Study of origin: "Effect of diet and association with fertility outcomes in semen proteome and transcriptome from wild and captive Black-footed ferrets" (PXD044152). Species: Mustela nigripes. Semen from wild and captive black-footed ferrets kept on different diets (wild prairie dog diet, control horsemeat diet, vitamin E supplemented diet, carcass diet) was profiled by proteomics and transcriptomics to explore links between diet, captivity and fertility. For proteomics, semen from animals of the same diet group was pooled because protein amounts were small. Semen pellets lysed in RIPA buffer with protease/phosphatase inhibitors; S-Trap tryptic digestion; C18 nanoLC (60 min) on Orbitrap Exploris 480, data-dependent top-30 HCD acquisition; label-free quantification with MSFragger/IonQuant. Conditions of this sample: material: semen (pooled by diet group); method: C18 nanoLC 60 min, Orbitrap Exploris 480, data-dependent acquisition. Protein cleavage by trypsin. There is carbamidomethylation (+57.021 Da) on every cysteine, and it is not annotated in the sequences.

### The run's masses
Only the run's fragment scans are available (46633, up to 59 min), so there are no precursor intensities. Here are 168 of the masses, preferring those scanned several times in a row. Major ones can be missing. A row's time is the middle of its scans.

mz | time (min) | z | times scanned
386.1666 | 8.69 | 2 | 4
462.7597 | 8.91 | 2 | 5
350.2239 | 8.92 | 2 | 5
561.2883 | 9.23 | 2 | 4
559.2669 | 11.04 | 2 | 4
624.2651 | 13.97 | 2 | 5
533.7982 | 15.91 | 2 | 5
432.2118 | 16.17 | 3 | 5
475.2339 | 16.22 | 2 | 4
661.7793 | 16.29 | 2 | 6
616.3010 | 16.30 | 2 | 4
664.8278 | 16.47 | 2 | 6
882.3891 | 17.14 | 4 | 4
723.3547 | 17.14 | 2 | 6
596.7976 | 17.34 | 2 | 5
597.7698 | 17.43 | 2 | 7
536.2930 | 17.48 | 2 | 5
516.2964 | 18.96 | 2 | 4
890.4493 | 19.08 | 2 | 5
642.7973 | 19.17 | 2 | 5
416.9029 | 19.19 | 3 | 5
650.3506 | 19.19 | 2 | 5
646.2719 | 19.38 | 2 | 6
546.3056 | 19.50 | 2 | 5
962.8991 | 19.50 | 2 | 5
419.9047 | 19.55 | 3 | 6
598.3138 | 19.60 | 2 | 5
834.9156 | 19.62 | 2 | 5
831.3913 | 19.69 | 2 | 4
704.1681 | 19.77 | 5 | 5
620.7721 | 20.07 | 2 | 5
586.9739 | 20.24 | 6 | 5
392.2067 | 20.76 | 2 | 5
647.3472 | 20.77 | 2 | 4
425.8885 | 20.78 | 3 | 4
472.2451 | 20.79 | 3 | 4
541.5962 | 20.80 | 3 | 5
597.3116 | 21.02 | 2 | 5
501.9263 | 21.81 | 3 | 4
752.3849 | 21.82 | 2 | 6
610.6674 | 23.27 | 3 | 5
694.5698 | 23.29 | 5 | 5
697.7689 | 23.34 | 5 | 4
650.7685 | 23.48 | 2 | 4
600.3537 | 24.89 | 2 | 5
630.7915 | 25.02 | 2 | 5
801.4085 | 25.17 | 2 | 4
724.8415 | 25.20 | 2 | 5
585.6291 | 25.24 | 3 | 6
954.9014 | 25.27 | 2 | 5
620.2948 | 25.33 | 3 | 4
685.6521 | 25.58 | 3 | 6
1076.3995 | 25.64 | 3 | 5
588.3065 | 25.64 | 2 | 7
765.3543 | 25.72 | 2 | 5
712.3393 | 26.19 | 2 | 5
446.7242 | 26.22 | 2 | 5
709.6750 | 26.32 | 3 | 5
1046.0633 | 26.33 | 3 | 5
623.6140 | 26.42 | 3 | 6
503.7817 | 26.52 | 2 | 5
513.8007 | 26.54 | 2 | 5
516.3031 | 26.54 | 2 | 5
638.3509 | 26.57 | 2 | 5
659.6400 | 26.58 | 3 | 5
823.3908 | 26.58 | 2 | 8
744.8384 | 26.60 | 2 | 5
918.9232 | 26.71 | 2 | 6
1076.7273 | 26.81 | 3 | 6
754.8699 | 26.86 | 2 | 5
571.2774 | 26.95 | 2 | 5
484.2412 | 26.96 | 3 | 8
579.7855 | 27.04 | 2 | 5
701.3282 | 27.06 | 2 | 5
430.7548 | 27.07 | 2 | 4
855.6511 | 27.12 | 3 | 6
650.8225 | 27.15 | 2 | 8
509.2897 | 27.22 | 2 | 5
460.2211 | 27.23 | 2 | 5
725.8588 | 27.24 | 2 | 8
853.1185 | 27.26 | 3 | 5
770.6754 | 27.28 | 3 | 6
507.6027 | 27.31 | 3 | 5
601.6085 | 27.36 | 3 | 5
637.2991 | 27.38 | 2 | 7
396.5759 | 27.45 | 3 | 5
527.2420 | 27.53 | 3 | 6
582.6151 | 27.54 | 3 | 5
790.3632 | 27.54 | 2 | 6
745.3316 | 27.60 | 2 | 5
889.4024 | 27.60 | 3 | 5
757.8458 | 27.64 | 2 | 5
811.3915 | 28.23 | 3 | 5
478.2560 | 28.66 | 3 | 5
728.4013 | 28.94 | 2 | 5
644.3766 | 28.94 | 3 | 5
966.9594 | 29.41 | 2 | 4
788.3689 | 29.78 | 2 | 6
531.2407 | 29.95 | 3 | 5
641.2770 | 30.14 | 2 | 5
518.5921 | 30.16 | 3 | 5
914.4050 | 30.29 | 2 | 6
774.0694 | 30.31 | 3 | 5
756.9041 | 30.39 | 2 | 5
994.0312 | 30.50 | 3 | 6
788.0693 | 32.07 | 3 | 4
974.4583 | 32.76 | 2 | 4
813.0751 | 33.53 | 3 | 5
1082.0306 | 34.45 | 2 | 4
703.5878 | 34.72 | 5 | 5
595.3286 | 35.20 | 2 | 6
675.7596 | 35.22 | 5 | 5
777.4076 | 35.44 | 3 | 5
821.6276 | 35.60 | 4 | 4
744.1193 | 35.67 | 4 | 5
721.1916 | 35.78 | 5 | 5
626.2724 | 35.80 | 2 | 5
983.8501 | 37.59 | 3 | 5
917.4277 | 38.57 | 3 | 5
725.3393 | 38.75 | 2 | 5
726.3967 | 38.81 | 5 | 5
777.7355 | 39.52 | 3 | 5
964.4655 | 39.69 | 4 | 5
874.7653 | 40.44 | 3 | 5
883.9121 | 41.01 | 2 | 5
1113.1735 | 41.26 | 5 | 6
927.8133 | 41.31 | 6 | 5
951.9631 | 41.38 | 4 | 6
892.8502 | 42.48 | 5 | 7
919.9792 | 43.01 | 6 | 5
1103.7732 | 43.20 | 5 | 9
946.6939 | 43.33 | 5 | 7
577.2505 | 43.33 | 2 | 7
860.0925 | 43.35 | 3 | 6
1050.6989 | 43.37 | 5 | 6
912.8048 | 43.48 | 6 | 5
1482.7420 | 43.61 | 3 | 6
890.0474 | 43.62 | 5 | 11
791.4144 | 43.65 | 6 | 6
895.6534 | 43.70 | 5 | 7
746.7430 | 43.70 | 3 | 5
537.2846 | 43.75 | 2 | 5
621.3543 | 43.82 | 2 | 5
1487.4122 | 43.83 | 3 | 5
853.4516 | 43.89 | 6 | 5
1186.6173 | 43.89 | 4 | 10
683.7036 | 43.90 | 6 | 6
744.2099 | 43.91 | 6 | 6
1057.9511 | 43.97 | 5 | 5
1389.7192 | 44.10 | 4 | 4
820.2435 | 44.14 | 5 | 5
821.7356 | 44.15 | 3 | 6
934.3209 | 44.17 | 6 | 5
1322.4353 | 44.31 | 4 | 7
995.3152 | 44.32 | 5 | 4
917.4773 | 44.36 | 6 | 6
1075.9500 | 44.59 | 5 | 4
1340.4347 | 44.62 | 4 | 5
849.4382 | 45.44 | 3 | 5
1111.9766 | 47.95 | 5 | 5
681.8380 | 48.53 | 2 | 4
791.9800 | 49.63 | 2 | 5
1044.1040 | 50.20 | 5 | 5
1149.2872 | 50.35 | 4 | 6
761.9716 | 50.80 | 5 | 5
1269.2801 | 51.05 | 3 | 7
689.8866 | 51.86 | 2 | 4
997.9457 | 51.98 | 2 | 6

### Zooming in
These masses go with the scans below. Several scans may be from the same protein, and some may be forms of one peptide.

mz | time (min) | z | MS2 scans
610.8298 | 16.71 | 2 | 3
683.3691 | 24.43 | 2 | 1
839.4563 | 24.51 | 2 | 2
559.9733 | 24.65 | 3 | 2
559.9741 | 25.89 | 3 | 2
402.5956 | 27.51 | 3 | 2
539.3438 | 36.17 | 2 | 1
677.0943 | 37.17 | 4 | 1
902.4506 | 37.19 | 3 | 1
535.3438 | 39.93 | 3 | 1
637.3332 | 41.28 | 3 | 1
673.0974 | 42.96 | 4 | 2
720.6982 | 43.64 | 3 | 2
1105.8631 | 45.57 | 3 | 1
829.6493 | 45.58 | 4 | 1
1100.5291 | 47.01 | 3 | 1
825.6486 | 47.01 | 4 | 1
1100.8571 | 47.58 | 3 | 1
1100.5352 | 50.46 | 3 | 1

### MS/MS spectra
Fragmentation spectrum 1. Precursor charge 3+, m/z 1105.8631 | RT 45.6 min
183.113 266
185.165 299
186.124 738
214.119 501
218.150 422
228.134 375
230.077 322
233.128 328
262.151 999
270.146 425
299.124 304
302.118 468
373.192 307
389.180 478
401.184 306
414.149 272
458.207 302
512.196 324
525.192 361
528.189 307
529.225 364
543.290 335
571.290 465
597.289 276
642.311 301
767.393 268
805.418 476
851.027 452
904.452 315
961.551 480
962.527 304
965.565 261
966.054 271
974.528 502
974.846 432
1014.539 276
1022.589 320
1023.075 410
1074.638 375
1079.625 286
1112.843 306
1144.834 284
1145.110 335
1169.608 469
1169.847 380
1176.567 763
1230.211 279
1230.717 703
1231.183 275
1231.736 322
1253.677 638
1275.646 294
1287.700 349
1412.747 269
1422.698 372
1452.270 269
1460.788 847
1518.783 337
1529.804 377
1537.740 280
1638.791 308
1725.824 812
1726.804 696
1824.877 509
Peaks accounted for: 218.150 -> y2 +AK | 767.393 -> y7 | 904.452 -> y8 +H | 1176.567 -> y11 +GNT | 1275.646 -> y12 +V | 1422.698 -> y13 +F | 1537.740 -> y14 +D | 1638.791 -> y15 +T | 1725.824 -> y16 +S | 1824.877 -> y17 +V | 302.118 -> b3 +GPM[Oxidation] | 401.184 -> b4 +V | 458.207 -> b5 +G | 571.290 -> b6 +I | 373.192 -> a4
Match: GPM[Oxidation]VGILAYTEDEVVSTDFVGNTHSSIFDAK [0.90]
Protein: Glyceraldehyde-3-phosphate dehydrogenase (GAPDHS, A0A8U0RYL2, Mustela putorius)

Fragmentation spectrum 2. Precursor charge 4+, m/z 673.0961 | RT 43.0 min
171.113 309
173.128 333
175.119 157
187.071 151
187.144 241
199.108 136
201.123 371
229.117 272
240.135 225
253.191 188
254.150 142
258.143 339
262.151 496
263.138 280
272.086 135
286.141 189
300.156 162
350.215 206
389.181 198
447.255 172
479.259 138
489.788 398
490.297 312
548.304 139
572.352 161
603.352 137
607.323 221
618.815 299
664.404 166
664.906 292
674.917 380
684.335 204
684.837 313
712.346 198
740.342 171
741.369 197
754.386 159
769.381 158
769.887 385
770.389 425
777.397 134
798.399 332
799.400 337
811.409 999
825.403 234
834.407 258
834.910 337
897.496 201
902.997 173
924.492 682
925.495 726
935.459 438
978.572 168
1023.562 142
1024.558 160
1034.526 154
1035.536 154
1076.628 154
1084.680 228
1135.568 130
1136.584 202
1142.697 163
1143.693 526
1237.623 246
Peaks accounted for: 447.255 -> y4 | 548.304 -> y5 +T | 798.399 -> y7 +SY | 935.459 -> y8 +H | 1034.526 -> y9 +V | 1135.568 -> y10 +T | 618.815 -> y11^2 +T | 684.335 -> y12^2 +M | 769.381 -> y14^2 +GL | 350.215 -> b3 +VIH | 479.259 -> b4 +E | 240.135 -> b4^2 | 607.323 -> b5 +Q | 754.386 -> b6 +F | 811.409 -> b7 +G | 924.492 -> b8 +I | 1023.562 -> b9 +V | 258.143 -> y2-NH3 | 825.403 -> y15-NH3^2 | 286.141 -> VEG internal | 300.156 -> EGL internal | 684.837 -> y12^2+i | 799.400 -> y7+i | 925.495 -> b8+i | 1024.558 -> b9+i | 1035.536 -> y9+i
Match: VIHEQFGIVEGLMTTVHSYTATQK [0.99]
Protein: Glyceraldehyde-3-phosphate dehydrogenase (GAPDHS, A0A8U0RYL2, Mustela putorius)

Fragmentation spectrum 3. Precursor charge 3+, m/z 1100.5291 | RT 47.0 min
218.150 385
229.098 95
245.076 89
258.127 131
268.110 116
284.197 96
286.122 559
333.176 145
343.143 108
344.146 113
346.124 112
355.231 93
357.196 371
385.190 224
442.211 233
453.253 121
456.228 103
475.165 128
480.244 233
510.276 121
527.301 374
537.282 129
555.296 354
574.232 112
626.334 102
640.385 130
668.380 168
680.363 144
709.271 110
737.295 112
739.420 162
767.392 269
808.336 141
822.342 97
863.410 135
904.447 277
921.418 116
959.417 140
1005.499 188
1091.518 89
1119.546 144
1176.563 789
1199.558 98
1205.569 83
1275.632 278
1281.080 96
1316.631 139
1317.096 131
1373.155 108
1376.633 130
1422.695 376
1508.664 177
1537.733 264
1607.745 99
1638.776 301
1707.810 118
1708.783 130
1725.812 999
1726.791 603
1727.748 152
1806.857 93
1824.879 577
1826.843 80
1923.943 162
Compared with scan 1, this peptide measures about 16.00 Da lighter. Recurring here: scan 1's y8, y11, y12, y13, y14, y15, y16 and y17. Moved by the same mass: that scan's b3 to 286.122, b4 to 385.190, b5 to 442.211, b6 to 555.296.
Peaks accounted for: 218.150 -> y2 +AK | 333.176 -> y3 +D | 480.244 -> y4 +F | 680.363 -> y6 +SI | 767.392 -> y7 +S | 904.447 -> y8 +H | 1005.499 -> y9 +T | 1119.546 -> y10 +N | 1176.563 -> y11 +G | 1275.632 -> y12 +V | 1422.695 -> y13 +F | 1537.733 -> y14 +D | 1638.776 -> y15 +T | 1725.812 -> y16 +S | 863.410 -> y16^2 | 1824.879 -> y17 +V | 1923.943 -> y18 +V | 1199.558 -> y22^2 | 1281.080 -> y23^2 +Y | 1373.155 -> y25^2 +LA | 286.122 -> b3 +GPM | 385.190 -> b4 +V | 442.211 -> b5 +G | 555.296 -> b6 +I | 668.380 -> b7 +L | 739.420 -> b8 +A | 1376.633 -> b13 | 1707.810 -> y16-H2O | 1708.783 -> y16-NH3 | 1806.857 -> y17-H2O | 268.110 -> b3-H2O | 537.282 -> b6-H2O | 258.127 -> a3 | 357.196 -> a4 | 527.301 -> a6 | 640.385 -> a7 | 245.076 -> ED internal | 284.197 -> GIL internal | 344.146 -> DEV internal | 346.124 -> TED internal | 475.165 -> TEDE internal
Match: GPMVGILAYTEDEVVSTDFVGNTHSSIFDAK [0.99]
Protein: Glyceraldehyde-3-phosphate dehydrogenase (GAPDHS, A0A8U0RYL2, Mustela putorius)

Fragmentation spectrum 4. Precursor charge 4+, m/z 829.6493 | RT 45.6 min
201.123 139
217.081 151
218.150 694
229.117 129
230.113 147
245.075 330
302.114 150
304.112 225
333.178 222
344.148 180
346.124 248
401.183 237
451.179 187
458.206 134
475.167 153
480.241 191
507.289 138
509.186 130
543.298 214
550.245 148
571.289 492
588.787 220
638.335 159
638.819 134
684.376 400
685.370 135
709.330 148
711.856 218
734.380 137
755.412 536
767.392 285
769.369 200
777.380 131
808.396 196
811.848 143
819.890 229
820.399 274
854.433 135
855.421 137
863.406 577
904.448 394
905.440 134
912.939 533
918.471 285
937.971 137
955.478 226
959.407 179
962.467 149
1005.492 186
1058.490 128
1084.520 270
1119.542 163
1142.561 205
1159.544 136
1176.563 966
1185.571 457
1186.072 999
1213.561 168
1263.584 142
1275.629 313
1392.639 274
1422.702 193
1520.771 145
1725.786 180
The same neutral mass as scan 1, in a different charge state and at about the same time. Recurring here: that scan's b5, b6, y2, y7, y8, y11, y12 and y13.
Peaks accounted for: 218.150 -> y2 +AK | 333.178 -> y3 +D | 480.241 -> y4 +F | 767.392 -> y7 +SSI | 904.448 -> y8 +H | 1005.492 -> y9 +T | 1119.542 -> y10 +N | 1176.563 -> y11 +G | 588.787 -> y11^2 | 1275.629 -> y12 +V | 1422.702 -> y13 +F | 711.856 -> y13^2 | 769.369 -> y14^2 +D | 819.890 -> y15^2 +T | 1725.786 -> y16 +S | 863.406 -> y16^2 | 912.939 -> y17^2 +V | 962.467 -> y18^2 +V | 1084.520 -> y20^2 +DE | 302.114 -> b3 +GPM[Oxidation] | 401.183 -> b4 +V | 458.206 -> b5 +G | 571.289 -> b6 +I | 684.376 -> b7 +L | 755.412 -> b8 +A | 918.471 -> b9 +Y | 1263.584 -> b12 +TED | 1392.639 -> b13 +E | 201.123 -> y2-NH3 | 1159.544 -> y11-NH3 | 507.289 -> b6-CH4SO | 543.298 -> a6 | 217.081 -> TD internal | 229.117 -> EV internal | 245.075 -> ED internal | 304.112 -> STD internal | 346.124 -> TED internal | 451.179 -> STDF internal | 475.167 -> TEDE internal | 509.186 -> YTED internal | 820.399 -> y15^2+i
Match: GPM[Oxidation]VGILAYTEDEVVSTDFVGNTHSSIFDAK [0.98]
Protein: Glyceraldehyde-3-phosphate dehydrogenase (GAPDHS, A0A8U0RYL2, Mustela putorius)

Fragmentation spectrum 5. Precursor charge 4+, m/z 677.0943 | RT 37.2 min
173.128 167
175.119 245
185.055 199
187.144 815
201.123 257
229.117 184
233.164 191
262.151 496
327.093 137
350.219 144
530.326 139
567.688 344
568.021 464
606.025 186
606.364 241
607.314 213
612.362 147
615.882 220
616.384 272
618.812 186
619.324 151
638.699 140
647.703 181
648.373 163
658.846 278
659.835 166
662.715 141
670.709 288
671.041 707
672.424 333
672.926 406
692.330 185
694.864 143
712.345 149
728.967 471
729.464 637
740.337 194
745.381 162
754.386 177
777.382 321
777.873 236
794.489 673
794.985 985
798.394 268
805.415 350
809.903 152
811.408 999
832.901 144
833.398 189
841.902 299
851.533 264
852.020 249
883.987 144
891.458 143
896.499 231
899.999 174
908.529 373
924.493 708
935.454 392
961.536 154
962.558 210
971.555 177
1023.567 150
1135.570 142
Against scan 2, the neutral mass is about 15.99 Da heavier. Recurring here: scan 2's b6, b7, b8, b9, y7, y8, y10 and y11^2. Moved by the same mass, divided by the ion's charge: that scan's y12^2 to 692.330, y14^2 to 777.382.
Peaks accounted for: 798.394 -> y7 | 935.454 -> y8 +H | 1135.570 -> y10 +TV | 618.812 -> y11^2 +T | 692.330 -> y12^2 +M[Oxidation] | 777.382 -> y14^2 +GL | 841.902 -> y15^2 +E | 350.219 -> b3 +VIH | 607.314 -> b5 +EQ | 754.386 -> b6 +F | 811.408 -> b7 +G | 924.493 -> b8 +I | 1023.567 -> b9 +V | 745.381 -> y14-CH4SO^2 | 809.903 -> y15-CH4SO^2 | 832.901 -> y15-H2O^2 | 833.398 -> y15-NH3^2 | 896.499 -> a8
Match: VIHEQFGIVEGLM[Oxidation]TTVHSYTATQK [0.99]
Protein: Glyceraldehyde-3-phosphate dehydrogenase (GAPDHS, A0A8U0RYL2, Mustela putorius)

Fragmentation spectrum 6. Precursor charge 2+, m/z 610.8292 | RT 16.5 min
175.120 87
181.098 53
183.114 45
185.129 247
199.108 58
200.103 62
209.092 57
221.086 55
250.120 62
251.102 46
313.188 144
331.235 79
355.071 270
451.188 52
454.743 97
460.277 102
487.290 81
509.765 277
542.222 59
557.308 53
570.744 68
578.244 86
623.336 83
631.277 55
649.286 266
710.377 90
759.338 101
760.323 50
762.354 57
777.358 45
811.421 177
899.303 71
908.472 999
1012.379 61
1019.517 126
Peaks accounted for: 331.235 -> y3 +AIK | 460.277 -> y4 +E | 623.336 -> y5 +Y | 710.377 -> y6 +S | 811.421 -> y7 +T | 908.472 -> y8 +P | 454.743 -> y8^2 | 185.129 -> b2 +LA | 313.188 -> b3 +Q | 509.765 -> y9-H2O^2 | 181.098 -> PT-H2O internal | 199.108 -> PT internal | 200.103 -> AQ internal | 251.102 -> SY internal | 578.244 -> PTSYE internal | 649.286 -> PTSYEA internal
Match: LAQPTSYEAIK [0.99]
Protein: Glyceraldehyde-3-phosphate dehydrogenase (GAPDHS, A0A8U0RYL2, Mustela putorius)

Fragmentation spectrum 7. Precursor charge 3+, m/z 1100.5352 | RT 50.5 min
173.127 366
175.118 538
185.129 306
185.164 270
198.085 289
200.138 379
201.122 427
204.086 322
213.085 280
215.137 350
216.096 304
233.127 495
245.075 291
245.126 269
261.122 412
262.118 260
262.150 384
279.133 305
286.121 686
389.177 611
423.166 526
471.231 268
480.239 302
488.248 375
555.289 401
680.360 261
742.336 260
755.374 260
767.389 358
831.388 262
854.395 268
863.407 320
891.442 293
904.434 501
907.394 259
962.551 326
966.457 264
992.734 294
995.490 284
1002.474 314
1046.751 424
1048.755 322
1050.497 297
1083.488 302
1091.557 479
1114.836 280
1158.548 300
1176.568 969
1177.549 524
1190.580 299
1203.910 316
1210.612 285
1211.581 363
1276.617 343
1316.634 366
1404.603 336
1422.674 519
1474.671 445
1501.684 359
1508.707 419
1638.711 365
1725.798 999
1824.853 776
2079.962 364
Same precursor as scan 3, but 3 min later. Recurring here: that scan's y4, y6, y7, y11, y13, y16, y16^2 and y17.
Peaks accounted for: 480.239 -> y4 | 680.360 -> y6 +SI | 767.389 -> y7 +S | 1176.568 -> y11 | 1422.674 -> y13 +FV | 1725.798 -> y16 +STD | 863.407 -> y16^2 | 1824.853 -> y17 +V | 286.121 -> b3 +GPM | 555.289 -> b6 +VGI | 200.138 -> y2-H2O | 201.122 -> y2-NH3 | 1158.548 -> y11-H2O | 854.395 -> y16-H2O^2 | 904.434 -> y17-NH3^2
Match: GPMVGILAYTEDEVVSTDFVGNTHSSIFDAK [0.90]
Protein: Glyceraldehyde-3-phosphate dehydrogenase (GAPDHS, A0A8U0RYL2, Mustela putorius)

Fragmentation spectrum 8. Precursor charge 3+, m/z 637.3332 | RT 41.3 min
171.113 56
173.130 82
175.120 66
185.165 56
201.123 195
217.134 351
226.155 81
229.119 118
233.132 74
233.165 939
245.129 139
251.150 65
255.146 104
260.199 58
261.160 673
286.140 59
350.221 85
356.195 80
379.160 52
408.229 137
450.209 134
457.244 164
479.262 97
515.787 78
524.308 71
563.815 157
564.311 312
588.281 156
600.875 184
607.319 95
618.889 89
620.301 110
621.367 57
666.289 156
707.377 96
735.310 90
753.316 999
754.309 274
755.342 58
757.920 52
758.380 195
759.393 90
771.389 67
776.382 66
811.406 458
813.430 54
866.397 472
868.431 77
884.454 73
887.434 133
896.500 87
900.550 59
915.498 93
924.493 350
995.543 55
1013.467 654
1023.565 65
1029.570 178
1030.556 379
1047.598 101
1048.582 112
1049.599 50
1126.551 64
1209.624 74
Against scan 2, this peptide measures about 779.38 Da lighter. Recurring here: that scan's b3, b4, b5, b7, b8 and b9. Moved by the same mass, divided by the ion's charge: scan 2's y9 to 255.146 (y2 here), y10 to 356.195 (y3 here), y11^2 to 229.119 (y4^2 here).
Peaks accounted for: 255.146 -> y2 +VH | 356.195 -> y3 +T | 457.244 -> y4 +T | 229.119 -> y4^2 | 588.281 -> y5 +M | 758.380 -> y7 +GL | 887.434 -> y8 +E | 350.221 -> b3 +VIH | 479.262 -> b4 +E | 607.319 -> b5 +Q | 811.406 -> b7 +FG | 924.493 -> b8 +I | 1023.565 -> b9 +V | 1209.624 -> b11 +EG | 707.377 -> y13-H2O^2 | 185.165 -> a2 | 896.500 -> a8 | 286.140 -> VEG internal
Match: VIHEQFGIVEGLMTTVH [0.99]
Protein: Glyceraldehyde-3-phosphate dehydrogenase (GAPDHS, A0A8U0RYL2, Mustela putorius)

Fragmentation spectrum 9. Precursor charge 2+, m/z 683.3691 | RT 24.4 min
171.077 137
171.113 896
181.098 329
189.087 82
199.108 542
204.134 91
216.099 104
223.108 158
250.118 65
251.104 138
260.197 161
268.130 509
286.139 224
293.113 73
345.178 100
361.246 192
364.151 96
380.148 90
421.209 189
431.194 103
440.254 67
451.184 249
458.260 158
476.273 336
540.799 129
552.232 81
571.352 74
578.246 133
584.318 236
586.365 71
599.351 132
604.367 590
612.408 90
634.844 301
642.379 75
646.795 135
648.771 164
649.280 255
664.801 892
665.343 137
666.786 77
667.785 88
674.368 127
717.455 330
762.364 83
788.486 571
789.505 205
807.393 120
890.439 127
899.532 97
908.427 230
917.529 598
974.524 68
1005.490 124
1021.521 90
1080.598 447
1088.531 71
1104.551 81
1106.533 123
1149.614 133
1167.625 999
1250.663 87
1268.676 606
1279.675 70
Peaks accounted for: 260.197 -> y2 +IK | 361.246 -> y3 +T | 476.273 -> y4 +D | 604.367 -> y5 +K | 717.455 -> y6 +I | 788.486 -> y7 +A | 917.529 -> y8 +E | 1080.598 -> y9 +Y | 540.799 -> y9^2 | 1167.625 -> y10 +S | 584.318 -> y10^2 | 1268.676 -> y11 +T | 634.844 -> y11^2 | 199.108 -> b2 +PT | 286.139 -> b3 +S | 578.246 -> b5 +YE | 649.280 -> b6 +A | 762.364 -> b7 +I | 1005.490 -> b9 +KD | 1106.533 -> b10 +T | 458.260 -> y4-H2O | 586.365 -> y5-H2O | 899.532 -> y8-H2O | 1149.614 -> y10-H2O | 1250.663 -> y11-H2O | 181.098 -> b2-H2O | 268.130 -> b3-H2O | 431.194 -> b4-H2O | 1088.531 -> b10-H2O | 171.113 -> a2 | 674.368 -> prec-H2O^2 | 171.077 -> TS-H2O internal | 189.087 -> TS internal | 223.108 -> SY-CO internal | 251.104 -> SY internal | 293.113 -> YE internal | 345.178 -> KDT internal | 364.151 -> YEA internal | 380.148 -> SYE internal | 451.184 -> SYEA internal
Match: PTSYEAIKDTIK [0.99]
Protein: Glyceraldehyde-3-phosphate dehydrogenase (GAPDHS, A0A8U0RYL2, Mustela putorius)

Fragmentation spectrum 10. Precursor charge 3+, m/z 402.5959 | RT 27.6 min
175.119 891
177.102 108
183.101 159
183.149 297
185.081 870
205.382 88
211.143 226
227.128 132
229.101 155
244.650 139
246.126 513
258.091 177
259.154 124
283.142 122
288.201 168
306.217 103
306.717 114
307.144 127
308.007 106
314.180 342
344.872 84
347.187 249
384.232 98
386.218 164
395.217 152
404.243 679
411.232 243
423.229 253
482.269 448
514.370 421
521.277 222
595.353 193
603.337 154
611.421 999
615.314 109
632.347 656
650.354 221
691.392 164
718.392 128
Peaks accounted for: 175.119 -> y1 +R | 288.201 -> y2 +I | 514.370 -> y4 +IL | 611.421 -> y5 +P | 306.217 -> y5^2 | 314.180 -> b3 +KAN | 411.232 -> b4 +P | 482.269 -> b5 +A | 595.353 -> b6 +L
Match: KANPALPILIR [0.99]
Protein: NADH dehydrogenase [ubiquinone] 1 alpha subcomplex subunit 2 (NDUFA2, A0A8U0MK22, Mustela putorius)

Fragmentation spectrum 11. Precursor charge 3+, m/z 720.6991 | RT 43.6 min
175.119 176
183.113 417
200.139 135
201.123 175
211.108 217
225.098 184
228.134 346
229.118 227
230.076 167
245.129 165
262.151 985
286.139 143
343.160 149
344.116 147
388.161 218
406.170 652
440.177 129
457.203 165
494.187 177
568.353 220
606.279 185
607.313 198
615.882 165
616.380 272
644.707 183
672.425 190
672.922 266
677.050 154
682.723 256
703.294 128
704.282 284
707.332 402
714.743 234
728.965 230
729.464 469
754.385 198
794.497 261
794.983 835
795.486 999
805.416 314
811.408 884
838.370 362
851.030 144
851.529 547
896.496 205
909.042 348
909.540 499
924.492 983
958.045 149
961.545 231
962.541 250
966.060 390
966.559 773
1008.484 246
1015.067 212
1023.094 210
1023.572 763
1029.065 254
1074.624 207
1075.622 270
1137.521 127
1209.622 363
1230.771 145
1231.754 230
Compared with scan 8, the neutral mass is about 250.10 Da heavier. Shared peaks include that scan's b5, b7, b8, b9 and b11. Shifted by that mass: that scan's y3 to 606.279 (y5 here), y4 to 707.332 (y6 here), y5 to 838.370 (y7 here), y7 to 1008.484 (y9 here), y8 to 1137.521 (y10 here).
Peaks accounted for: 406.170 -> y3 +HSY | 606.279 -> y5 +TV | 707.332 -> y6 +T | 838.370 -> y7 +M | 1008.484 -> y9 +GL | 1137.521 -> y10 +E | 607.313 -> b5 | 754.385 -> b6 +F | 811.408 -> b7 +G | 924.492 -> b8 +I | 1023.572 -> b9 +V | 1209.622 -> b11 +EG | 388.161 -> y3-H2O | 896.496 -> a8 | 286.139 -> VEG internal
Match: VIHEQFGIVEGLMTTVHSY [0.99]
Protein: Glyceraldehyde-3-phosphate dehydrogenase (GAPDHS, A0A8U0RYL2, Mustela putorius)

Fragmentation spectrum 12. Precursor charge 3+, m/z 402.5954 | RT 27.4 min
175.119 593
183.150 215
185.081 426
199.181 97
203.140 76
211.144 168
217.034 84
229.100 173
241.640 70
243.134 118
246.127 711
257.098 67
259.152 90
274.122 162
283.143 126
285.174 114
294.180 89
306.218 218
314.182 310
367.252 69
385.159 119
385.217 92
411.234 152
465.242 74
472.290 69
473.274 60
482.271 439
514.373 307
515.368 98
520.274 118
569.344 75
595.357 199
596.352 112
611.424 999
Same precursor as scan 10 and at about the same time. Shared peaks include that scan's b3, b4, b5, b6, y1, y4, y5 and y5^2.
Peaks accounted for: 175.119 -> y1 +R | 514.373 -> y4 +ILI | 611.424 -> y5 +P | 306.218 -> y5^2 | 314.182 -> b3 +KAN | 411.234 -> b4 +P | 482.271 -> b5 +A | 241.640 -> b5^2 | 595.357 -> b6 +L | 465.242 -> b5-NH3 | 183.150 -> LP-CO internal | 211.144 -> LP internal
Match: KANPALPILIR [0.99]
Protein: NADH dehydrogenase [ubiquinone] 1 alpha subcomplex subunit 2 (NDUFA2, A0A8U0MK22, Mustela putorius)

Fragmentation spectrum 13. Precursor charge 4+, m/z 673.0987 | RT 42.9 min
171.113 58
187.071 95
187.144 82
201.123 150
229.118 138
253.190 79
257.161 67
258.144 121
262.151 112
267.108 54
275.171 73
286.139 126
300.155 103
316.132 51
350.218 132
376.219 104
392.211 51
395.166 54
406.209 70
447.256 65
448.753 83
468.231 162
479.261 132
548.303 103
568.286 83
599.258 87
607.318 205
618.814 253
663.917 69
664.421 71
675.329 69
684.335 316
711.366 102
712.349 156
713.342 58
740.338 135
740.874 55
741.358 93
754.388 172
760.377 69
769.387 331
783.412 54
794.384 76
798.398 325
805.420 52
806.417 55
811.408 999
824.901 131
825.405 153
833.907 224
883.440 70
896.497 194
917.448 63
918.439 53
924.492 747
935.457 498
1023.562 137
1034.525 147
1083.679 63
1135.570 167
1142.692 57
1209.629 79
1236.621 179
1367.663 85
The same precursor as scan 2 and at about the same time. Shared peaks include that scan's y5, y7, y8, y9, y10, y11^2, y12^2 and y14^2.
Peaks accounted for: 275.171 -> y2 +QK | 376.219 -> y3 +T | 447.256 -> y4 +A | 548.303 -> y5 +T | 711.366 -> y6 +Y | 798.398 -> y7 +S | 935.457 -> y8 +H | 468.231 -> y8^2 | 1034.525 -> y9 +V | 1135.570 -> y10 +T | 568.286 -> y10^2 | 1236.621 -> y11 +T | 618.814 -> y11^2 | 1367.663 -> y12 +M | 684.335 -> y12^2 | 740.874 -> y13^2 +L | 769.387 -> y14^2 +G | 833.907 -> y15^2 +E | 883.440 -> y16^2 +V | 350.218 -> b3 +VIH | 479.261 -> b4 +E | 607.318 -> b5 +Q | 754.388 -> b6 +F | 811.408 -> b7 +G | 406.209 -> b7^2 | 924.492 -> b8 +I | 1023.562 -> b9 +V | 1209.629 -> b11 +EG | 257.161 -> y2-H2O | 258.144 -> y2-NH3 | 917.448 -> y8-H2O | 675.329 -> y12-H2O^2 | 760.377 -> y14-H2O^2 | 824.901 -> y15-H2O^2 | 794.384 -> b7-NH3 | 783.412 -> a7 | 896.497 -> a8 | 171.113 -> GI internal | 187.071 -> EG internal | 201.123 -> TV internal | 229.118 -> VE internal | 267.108 -> HE internal | 286.139 -> VEG internal | 300.155 -> EGL internal | 395.166 -> HEQ internal | 825.405 -> y15-H2O^2+i
Match: VIHEQFGIVEGLMTTVHSYTATQK [0.99]
Protein: Glyceraldehyde-3-phosphate dehydrogenase (GAPDHS, A0A8U0RYL2, Mustela putorius)

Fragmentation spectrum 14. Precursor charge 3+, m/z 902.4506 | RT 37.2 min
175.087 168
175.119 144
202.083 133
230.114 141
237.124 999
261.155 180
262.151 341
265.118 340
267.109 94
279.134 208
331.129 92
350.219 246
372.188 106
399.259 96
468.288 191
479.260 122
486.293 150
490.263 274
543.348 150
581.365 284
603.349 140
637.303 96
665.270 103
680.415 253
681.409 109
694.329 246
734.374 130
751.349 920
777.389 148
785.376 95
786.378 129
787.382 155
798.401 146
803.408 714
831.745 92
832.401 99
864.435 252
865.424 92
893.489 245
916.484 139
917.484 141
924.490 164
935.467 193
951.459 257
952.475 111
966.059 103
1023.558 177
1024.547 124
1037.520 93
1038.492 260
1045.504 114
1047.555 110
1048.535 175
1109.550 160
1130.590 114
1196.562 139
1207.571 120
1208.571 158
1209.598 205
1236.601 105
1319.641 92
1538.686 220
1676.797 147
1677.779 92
The same neutral mass as scan 5, in a different charge state and at about the same time. The peaks in common include that scan's b3, b8, b9, y7, y8 and y14^2.
Peaks accounted for: 798.401 -> y7 | 935.467 -> y8 +H | 1236.601 -> y11 +TTV | 777.389 -> y14^2 +GLM[Oxidation] | 831.745 -> y22^3 | 350.219 -> b3 +VIH | 479.260 -> b4 +E | 924.490 -> b8 | 1023.558 -> b9 +V | 694.329 -> y6-NH3 | 1207.571 -> b22-NH3^2
Match: VIHEQFGIVEGLM[Oxidation]TTVHSYTATQK [0.90]
Protein: Glyceraldehyde-3-phosphate dehydrogenase (GAPDHS, A0A8U0RYL2, Mustela putorius)
Probable second peptide in the scan: GGGGSFGYSYGGGSGGGFSASSLGGGFGGGSR [z=3] - 175.119 -> y1 | 262.151 -> y2 | 637.303 -> y7 | 751.349 -> y9 | 864.435 -> y10 | 951.459 -> y11 | 1038.492 -> y12 | 1196.562 -> y14

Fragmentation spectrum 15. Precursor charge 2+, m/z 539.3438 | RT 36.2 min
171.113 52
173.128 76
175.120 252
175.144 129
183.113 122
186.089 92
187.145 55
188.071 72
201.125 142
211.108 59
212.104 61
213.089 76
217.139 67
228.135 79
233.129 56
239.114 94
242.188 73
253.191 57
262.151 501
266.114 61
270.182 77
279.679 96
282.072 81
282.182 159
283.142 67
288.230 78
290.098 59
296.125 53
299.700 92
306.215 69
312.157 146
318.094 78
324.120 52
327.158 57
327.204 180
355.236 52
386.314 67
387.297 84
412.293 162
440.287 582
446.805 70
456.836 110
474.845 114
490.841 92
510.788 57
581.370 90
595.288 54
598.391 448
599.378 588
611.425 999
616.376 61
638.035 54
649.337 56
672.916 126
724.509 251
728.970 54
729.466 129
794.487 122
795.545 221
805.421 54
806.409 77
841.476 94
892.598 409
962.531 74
Relative to scan 12, the neutral mass is about 128.09 Da lighter. Recurring here: scan 12's y1, y5 and y5^2. Shifted by that mass: scan 12's b3 to 186.089 (b2 here), b4 to 283.142 (b3 here).
Peaks accounted for: 175.120 -> y1 +R | 611.425 -> y5 | 306.215 -> y5^2 | 724.509 -> y6 +L | 795.545 -> y7 +A | 892.598 -> y8 +P | 446.805 -> y8^2 | 186.089 -> b2 +AN | 283.142 -> b3 +P | 266.114 -> b3-NH3 | 282.182 -> PAL internal
Match: ANPALPILIR [0.99]
Protein: NADH dehydrogenase [ubiquinone] 1 alpha subcomplex subunit 2 (NDUFA2, A0A8U0MK22, Mustela putorius)

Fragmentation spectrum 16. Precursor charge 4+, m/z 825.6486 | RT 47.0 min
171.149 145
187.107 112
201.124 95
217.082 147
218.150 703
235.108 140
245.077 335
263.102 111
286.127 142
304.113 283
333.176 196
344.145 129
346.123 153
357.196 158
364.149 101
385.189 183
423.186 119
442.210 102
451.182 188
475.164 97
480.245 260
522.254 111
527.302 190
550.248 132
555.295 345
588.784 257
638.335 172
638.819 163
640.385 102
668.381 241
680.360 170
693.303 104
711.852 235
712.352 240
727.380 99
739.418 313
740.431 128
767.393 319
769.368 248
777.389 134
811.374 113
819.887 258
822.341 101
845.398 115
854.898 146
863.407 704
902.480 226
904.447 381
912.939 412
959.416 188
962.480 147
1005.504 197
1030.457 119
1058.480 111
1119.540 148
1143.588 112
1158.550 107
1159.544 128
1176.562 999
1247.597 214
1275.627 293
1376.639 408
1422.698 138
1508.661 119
The same neutral mass as scan 3, at another charge and at about the same time. The peaks in common include that scan's y7, y8, y9, y10, y11, y12, y13 and y16^2.
Peaks accounted for: 218.150 -> y2 +AK | 333.176 -> y3 +D | 480.245 -> y4 +F | 680.360 -> y6 +SI | 767.393 -> y7 +S | 904.447 -> y8 +H | 1005.504 -> y9 +T | 1119.540 -> y10 +N | 1176.562 -> y11 +G | 588.784 -> y11^2 | 1275.627 -> y12 +V | 1422.698 -> y13 +F | 711.852 -> y13^2 | 769.368 -> y14^2 +D | 819.887 -> y15^2 +T | 863.407 -> y16^2 +S | 912.939 -> y17^2 +V | 962.480 -> y18^2 +V | 385.189 -> b4 | 442.210 -> b5 +G | 555.295 -> b6 +I | 668.381 -> b7 +L | 739.418 -> b8 +A | 902.480 -> b9 +Y | 1247.597 -> b12 +TED | 1376.639 -> b13 +E | 201.124 -> y2-NH3 | 1158.550 -> y11-H2O | 1159.544 -> y11-NH3 | 811.374 -> y15-NH3^2 | 854.898 -> y16-NH3^2 | 357.196 -> a4 | 527.302 -> a6 | 640.385 -> a7 | 187.107 -> VS internal | 217.082 -> TD internal | 235.108 -> AY internal | 245.077 -> ED internal | 263.102 -> DF internal | 304.113 -> STD internal | 344.145 -> DEV internal | 346.123 -> TED internal | 364.149 -> TDF internal | 451.182 -> STDF internal | 475.164 -> TEDE internal | 712.352 -> y13^2+i
Match: GPMVGILAYTEDEVVSTDFVGNTHSSIFDAK [0.99]
Protein: Glyceraldehyde-3-phosphate dehydrogenase (GAPDHS, A0A8U0RYL2, Mustela putorius)

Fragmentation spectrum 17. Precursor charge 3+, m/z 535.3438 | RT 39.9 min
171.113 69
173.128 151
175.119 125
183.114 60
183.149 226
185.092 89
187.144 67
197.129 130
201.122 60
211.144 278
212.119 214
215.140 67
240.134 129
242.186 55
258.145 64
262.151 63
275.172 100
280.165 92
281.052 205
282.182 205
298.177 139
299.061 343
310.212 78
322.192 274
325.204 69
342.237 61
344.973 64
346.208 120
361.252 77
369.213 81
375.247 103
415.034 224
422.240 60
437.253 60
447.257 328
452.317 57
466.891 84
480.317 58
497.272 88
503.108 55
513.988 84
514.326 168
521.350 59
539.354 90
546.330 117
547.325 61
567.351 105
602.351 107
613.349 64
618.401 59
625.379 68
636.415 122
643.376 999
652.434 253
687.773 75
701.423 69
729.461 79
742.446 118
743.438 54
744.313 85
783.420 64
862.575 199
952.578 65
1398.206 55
Peaks accounted for: 275.172 -> y2 +QK | 346.208 -> y3 +A | 447.257 -> y4 +T | 546.330 -> y5 +V | 643.376 -> y6 +P | 322.192 -> y6^2 | 742.446 -> y7 +V | 952.578 -> y9 +PL | 625.379 -> y12^2 +PSI | 242.186 -> b2 +LK | 452.317 -> b4 +LP | 539.354 -> b5 +S | 652.434 -> b6 +I | 375.247 -> b7^2 +P | 862.575 -> b8 +L | 729.461 -> b14^2 | 258.145 -> y2-NH3 | 521.350 -> b5-H2O | 280.165 -> LPS-H2O internal | 298.177 -> LPS internal | 310.212 -> PLV internal | 369.213 -> PVTA internal | 497.272 -> PVTAQ internal
Match: LKLPSIPLVPVTAQK [0.99]
Protein: Mitochondrial import receptor subunit TOM34 (TOMM34, M3Z1S1, Mustela putorius)

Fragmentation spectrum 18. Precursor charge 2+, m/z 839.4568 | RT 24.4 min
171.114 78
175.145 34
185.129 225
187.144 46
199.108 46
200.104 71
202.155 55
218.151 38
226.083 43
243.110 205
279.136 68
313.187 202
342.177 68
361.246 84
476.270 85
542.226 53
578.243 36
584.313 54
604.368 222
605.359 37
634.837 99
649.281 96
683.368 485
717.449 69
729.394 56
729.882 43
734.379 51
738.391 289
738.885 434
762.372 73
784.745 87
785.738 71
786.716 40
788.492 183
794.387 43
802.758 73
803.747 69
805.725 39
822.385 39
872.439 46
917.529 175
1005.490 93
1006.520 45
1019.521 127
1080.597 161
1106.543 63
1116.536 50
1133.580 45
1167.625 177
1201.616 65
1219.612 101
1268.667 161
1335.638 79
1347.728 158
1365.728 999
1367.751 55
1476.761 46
Compared with scan 9, the neutral mass is about 312.18 Da heavier. Shared peaks include that scan's y6, y7, y8, y9, y10, y10^2, y11 and y11^2.
Peaks accounted for: 361.246 -> y3 +TIK | 476.270 -> y4 +D | 604.368 -> y5 +K | 717.449 -> y6 +I | 788.492 -> y7 +A | 917.529 -> y8 +E | 1080.597 -> y9 +Y | 1167.625 -> y10 +S | 584.313 -> y10^2 | 1268.667 -> y11 +T | 634.837 -> y11^2 | 1365.728 -> y12 +P | 683.368 -> y12^2 | 185.129 -> b2 +LA | 313.187 -> b3 +Q | 1347.728 -> y12-H2O | 1476.761 -> y13-NH3 | 738.391 -> y13-H2O^2 | 738.885 -> y13-NH3^2 | 171.114 -> PT-CO internal | 199.108 -> PT internal | 200.104 -> AQ internal | 578.243 -> PTSYE internal | 649.281 -> PTSYEA internal
Match: LAQPTSYEAIKDTIK [0.99]
Protein: Glyceraldehyde-3-phosphate dehydrogenase (GAPDHS, A0A8U0RYL2, Mustela putorius)

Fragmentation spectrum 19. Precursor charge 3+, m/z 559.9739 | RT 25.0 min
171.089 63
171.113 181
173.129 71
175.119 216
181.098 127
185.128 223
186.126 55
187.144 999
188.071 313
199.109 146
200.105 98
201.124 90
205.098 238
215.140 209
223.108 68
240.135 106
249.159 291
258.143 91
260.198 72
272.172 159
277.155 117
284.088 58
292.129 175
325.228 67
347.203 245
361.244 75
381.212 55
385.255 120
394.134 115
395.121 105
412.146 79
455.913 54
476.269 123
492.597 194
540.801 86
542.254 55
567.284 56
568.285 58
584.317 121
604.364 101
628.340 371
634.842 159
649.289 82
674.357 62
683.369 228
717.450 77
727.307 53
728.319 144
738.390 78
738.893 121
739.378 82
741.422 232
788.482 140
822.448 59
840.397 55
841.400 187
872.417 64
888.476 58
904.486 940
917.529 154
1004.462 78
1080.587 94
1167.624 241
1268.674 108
The same neutral mass as scan 18, in a different charge state. Recurring here: that scan's y7, y8, y9, y10, y10^2, y11, y11^2 and y12^2.
Peaks accounted for: 260.198 -> y2 +IK | 361.244 -> y3 +T | 476.269 -> y4 +D | 604.364 -> y5 +K | 717.450 -> y6 +I | 788.482 -> y7 +A | 917.529 -> y8 +E | 1080.587 -> y9 +Y | 540.801 -> y9^2 | 1167.624 -> y10 +S | 584.317 -> y10^2 | 1268.674 -> y11 +T | 634.842 -> y11^2 | 683.369 -> y12^2 +P | 455.913 -> y12^3 | 185.128 -> b2 +LA | 674.357 -> y12-H2O^2 | 738.390 -> y13-H2O^2 | 872.417 -> b8-H2O | 738.893 -> y13-H2O^2+i
Match: LAQPTSYEAIKDTIK [0.99]
Protein: Glyceraldehyde-3-phosphate dehydrogenase (GAPDHS, A0A8U0RYL2, Mustela putorius)
Probable second peptide in the scan: TIYLNEPLR [z=2] - 175.119 -> y1 | 215.140 -> b2 | 385.255 -> y3 | 628.340 -> y5 | 741.422 -> y6 | 904.486 -> y7

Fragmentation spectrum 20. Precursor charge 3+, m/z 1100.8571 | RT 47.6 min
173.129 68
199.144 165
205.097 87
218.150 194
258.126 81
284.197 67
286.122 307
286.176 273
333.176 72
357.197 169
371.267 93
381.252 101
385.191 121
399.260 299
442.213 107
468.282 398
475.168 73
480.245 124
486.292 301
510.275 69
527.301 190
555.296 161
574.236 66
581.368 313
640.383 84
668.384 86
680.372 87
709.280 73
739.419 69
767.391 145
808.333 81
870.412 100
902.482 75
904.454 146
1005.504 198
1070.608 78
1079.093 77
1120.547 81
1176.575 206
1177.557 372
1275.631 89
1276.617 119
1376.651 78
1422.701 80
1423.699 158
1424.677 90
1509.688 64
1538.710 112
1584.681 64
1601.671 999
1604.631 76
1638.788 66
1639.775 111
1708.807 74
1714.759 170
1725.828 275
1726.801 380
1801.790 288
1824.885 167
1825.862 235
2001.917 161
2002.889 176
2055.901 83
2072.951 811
Against scan 7, this peptide measures about 0.97 Da heavier. The peaks in common include that scan's b3, b6, y4, y6 and y7. Shifted by that mass: scan 7's y11 to 1177.557, y16 to 1726.801.
Peaks accounted for: 218.150 -> y2 +AK | 333.176 -> y3 +D | 480.245 -> y4 +F | 680.372 -> y6 +SI | 767.391 -> y7 +S | 904.454 -> y8 +H | 1005.504 -> y9 +T | 1177.557 -> y11 +GN[Deamidated] | 1276.617 -> y12 +V | 1423.699 -> y13 +F | 1538.710 -> y14 +D | 1639.775 -> y15 +T | 1726.801 -> y16 +S | 1825.862 -> y17 +V | 286.122 -> b3 +GPM | 385.191 -> b4 +V | 442.213 -> b5 +G | 555.296 -> b6 +I | 668.384 -> b7 +L | 739.419 -> b8 +A | 902.482 -> b9 +Y | 1376.651 -> b13 | 258.126 -> a3 | 357.197 -> a4 | 527.301 -> a6 | 640.383 -> a7 | 284.197 -> GIL internal | 286.176 -> VVS internal | 475.168 -> TEDE internal
Match: GPMVGILAYTEDEVVSTDFVGN[Deamidated]THSSIFDAK [0.98]
Protein: Glyceraldehyde-3-phosphate dehydrogenase (GAPDHS, A0A8U0RYL2, Mustela putorius)

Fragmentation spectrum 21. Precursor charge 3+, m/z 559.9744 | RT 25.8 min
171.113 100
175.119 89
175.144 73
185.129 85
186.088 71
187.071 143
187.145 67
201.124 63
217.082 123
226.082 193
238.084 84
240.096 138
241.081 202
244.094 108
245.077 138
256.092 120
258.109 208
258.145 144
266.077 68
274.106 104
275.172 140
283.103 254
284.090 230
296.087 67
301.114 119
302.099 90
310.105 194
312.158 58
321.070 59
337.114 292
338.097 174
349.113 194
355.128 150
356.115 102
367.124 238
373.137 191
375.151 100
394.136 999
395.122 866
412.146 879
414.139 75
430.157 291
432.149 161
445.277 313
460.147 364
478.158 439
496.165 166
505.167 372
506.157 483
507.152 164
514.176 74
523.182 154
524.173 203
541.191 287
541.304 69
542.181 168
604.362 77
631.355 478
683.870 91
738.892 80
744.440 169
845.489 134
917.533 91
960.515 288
The same precursor as scan 19. Recurring here: scan 19's b2, y5 and y8.
Peaks accounted for: 604.362 -> y5 | 917.533 -> y8 +EAI | 185.129 -> b2 +LA | 738.892 -> y13-NH3^2
Match: LAQPTSYEAIKDTIK [0.60]
Protein: Glyceraldehyde-3-phosphate dehydrogenase (GAPDHS, A0A8U0RYL2, Mustela putorius), if the peptide is right

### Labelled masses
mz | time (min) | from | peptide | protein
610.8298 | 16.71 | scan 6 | LAQPTSYEAIK | GAPDHS
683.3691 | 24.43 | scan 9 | PTSYEAIKDTIK | GAPDHS
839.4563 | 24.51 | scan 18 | LAQPTSYEAIKDTIK | GAPDHS
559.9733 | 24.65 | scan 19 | LAQPTSYEAIKDTIK | GAPDHS
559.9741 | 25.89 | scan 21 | LAQPTSYEAIKDTIK (uncertain) | GAPDHS, if the peptide is right
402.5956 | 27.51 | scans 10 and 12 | KANPALPILIR | NDUFA2
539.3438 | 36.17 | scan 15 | ANPALPILIR | NDUFA2
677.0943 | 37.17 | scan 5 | VIHEQFGIVEGLM[Oxidation]TTVHSYTATQK | GAPDHS
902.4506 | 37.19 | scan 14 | VIHEQFGIVEGLM[Oxidation]TTVHSYTATQK | GAPDHS
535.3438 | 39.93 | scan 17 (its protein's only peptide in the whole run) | LKLPSIPLVPVTAQK | TOMM34 (rests on one peptide)
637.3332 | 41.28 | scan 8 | VIHEQFGIVEGLMTTVH | GAPDHS
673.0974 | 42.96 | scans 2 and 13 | VIHEQFGIVEGLMTTVHSYTATQK | GAPDHS
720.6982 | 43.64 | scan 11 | VIHEQFGIVEGLMTTVHSY | GAPDHS
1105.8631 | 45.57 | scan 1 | GPM[Oxidation]VGILAYTEDEVVSTDFVGNTHSSIFDAK | GAPDHS
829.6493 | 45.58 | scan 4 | GPM[Oxidation]VGILAYTEDEVVSTDFVGNTHSSIFDAK | GAPDHS
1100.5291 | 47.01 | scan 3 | GPMVGILAYTEDEVVSTDFVGNTHSSIFDAK | GAPDHS
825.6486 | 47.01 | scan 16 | GPMVGILAYTEDEVVSTDFVGNTHSSIFDAK | GAPDHS
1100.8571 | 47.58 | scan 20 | GPMVGILAYTEDEVVSTDFVGN[Deamidated]THSSIFDAK | GAPDHS
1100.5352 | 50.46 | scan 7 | GPMVGILAYTEDEVVSTDFVGNTHSSIFDAK | GAPDHS

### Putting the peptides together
- Scans 1, 2, 3, 4, 5, 6, 7, 8, 9, 11, 13, 14, 16, 18, 19 and 20: 7 peptides of Glyceraldehyde-3-phosphate dehydrogenase (GAPDHS, A0A8U0RYL2, Mustela putorius). These scans cover residues 234-257, 320-334 and 339-369 of its 407 residues. Scan 21 may belong here too.
- Scans 10, 12 and 15: 2 peptides of NADH dehydrogenase [ubiquinone] 1 alpha subcomplex subunit 2 (NDUFA2, A0A8U0MK22, Mustela putorius). These scans cover residues 46-56 of its 99 residues.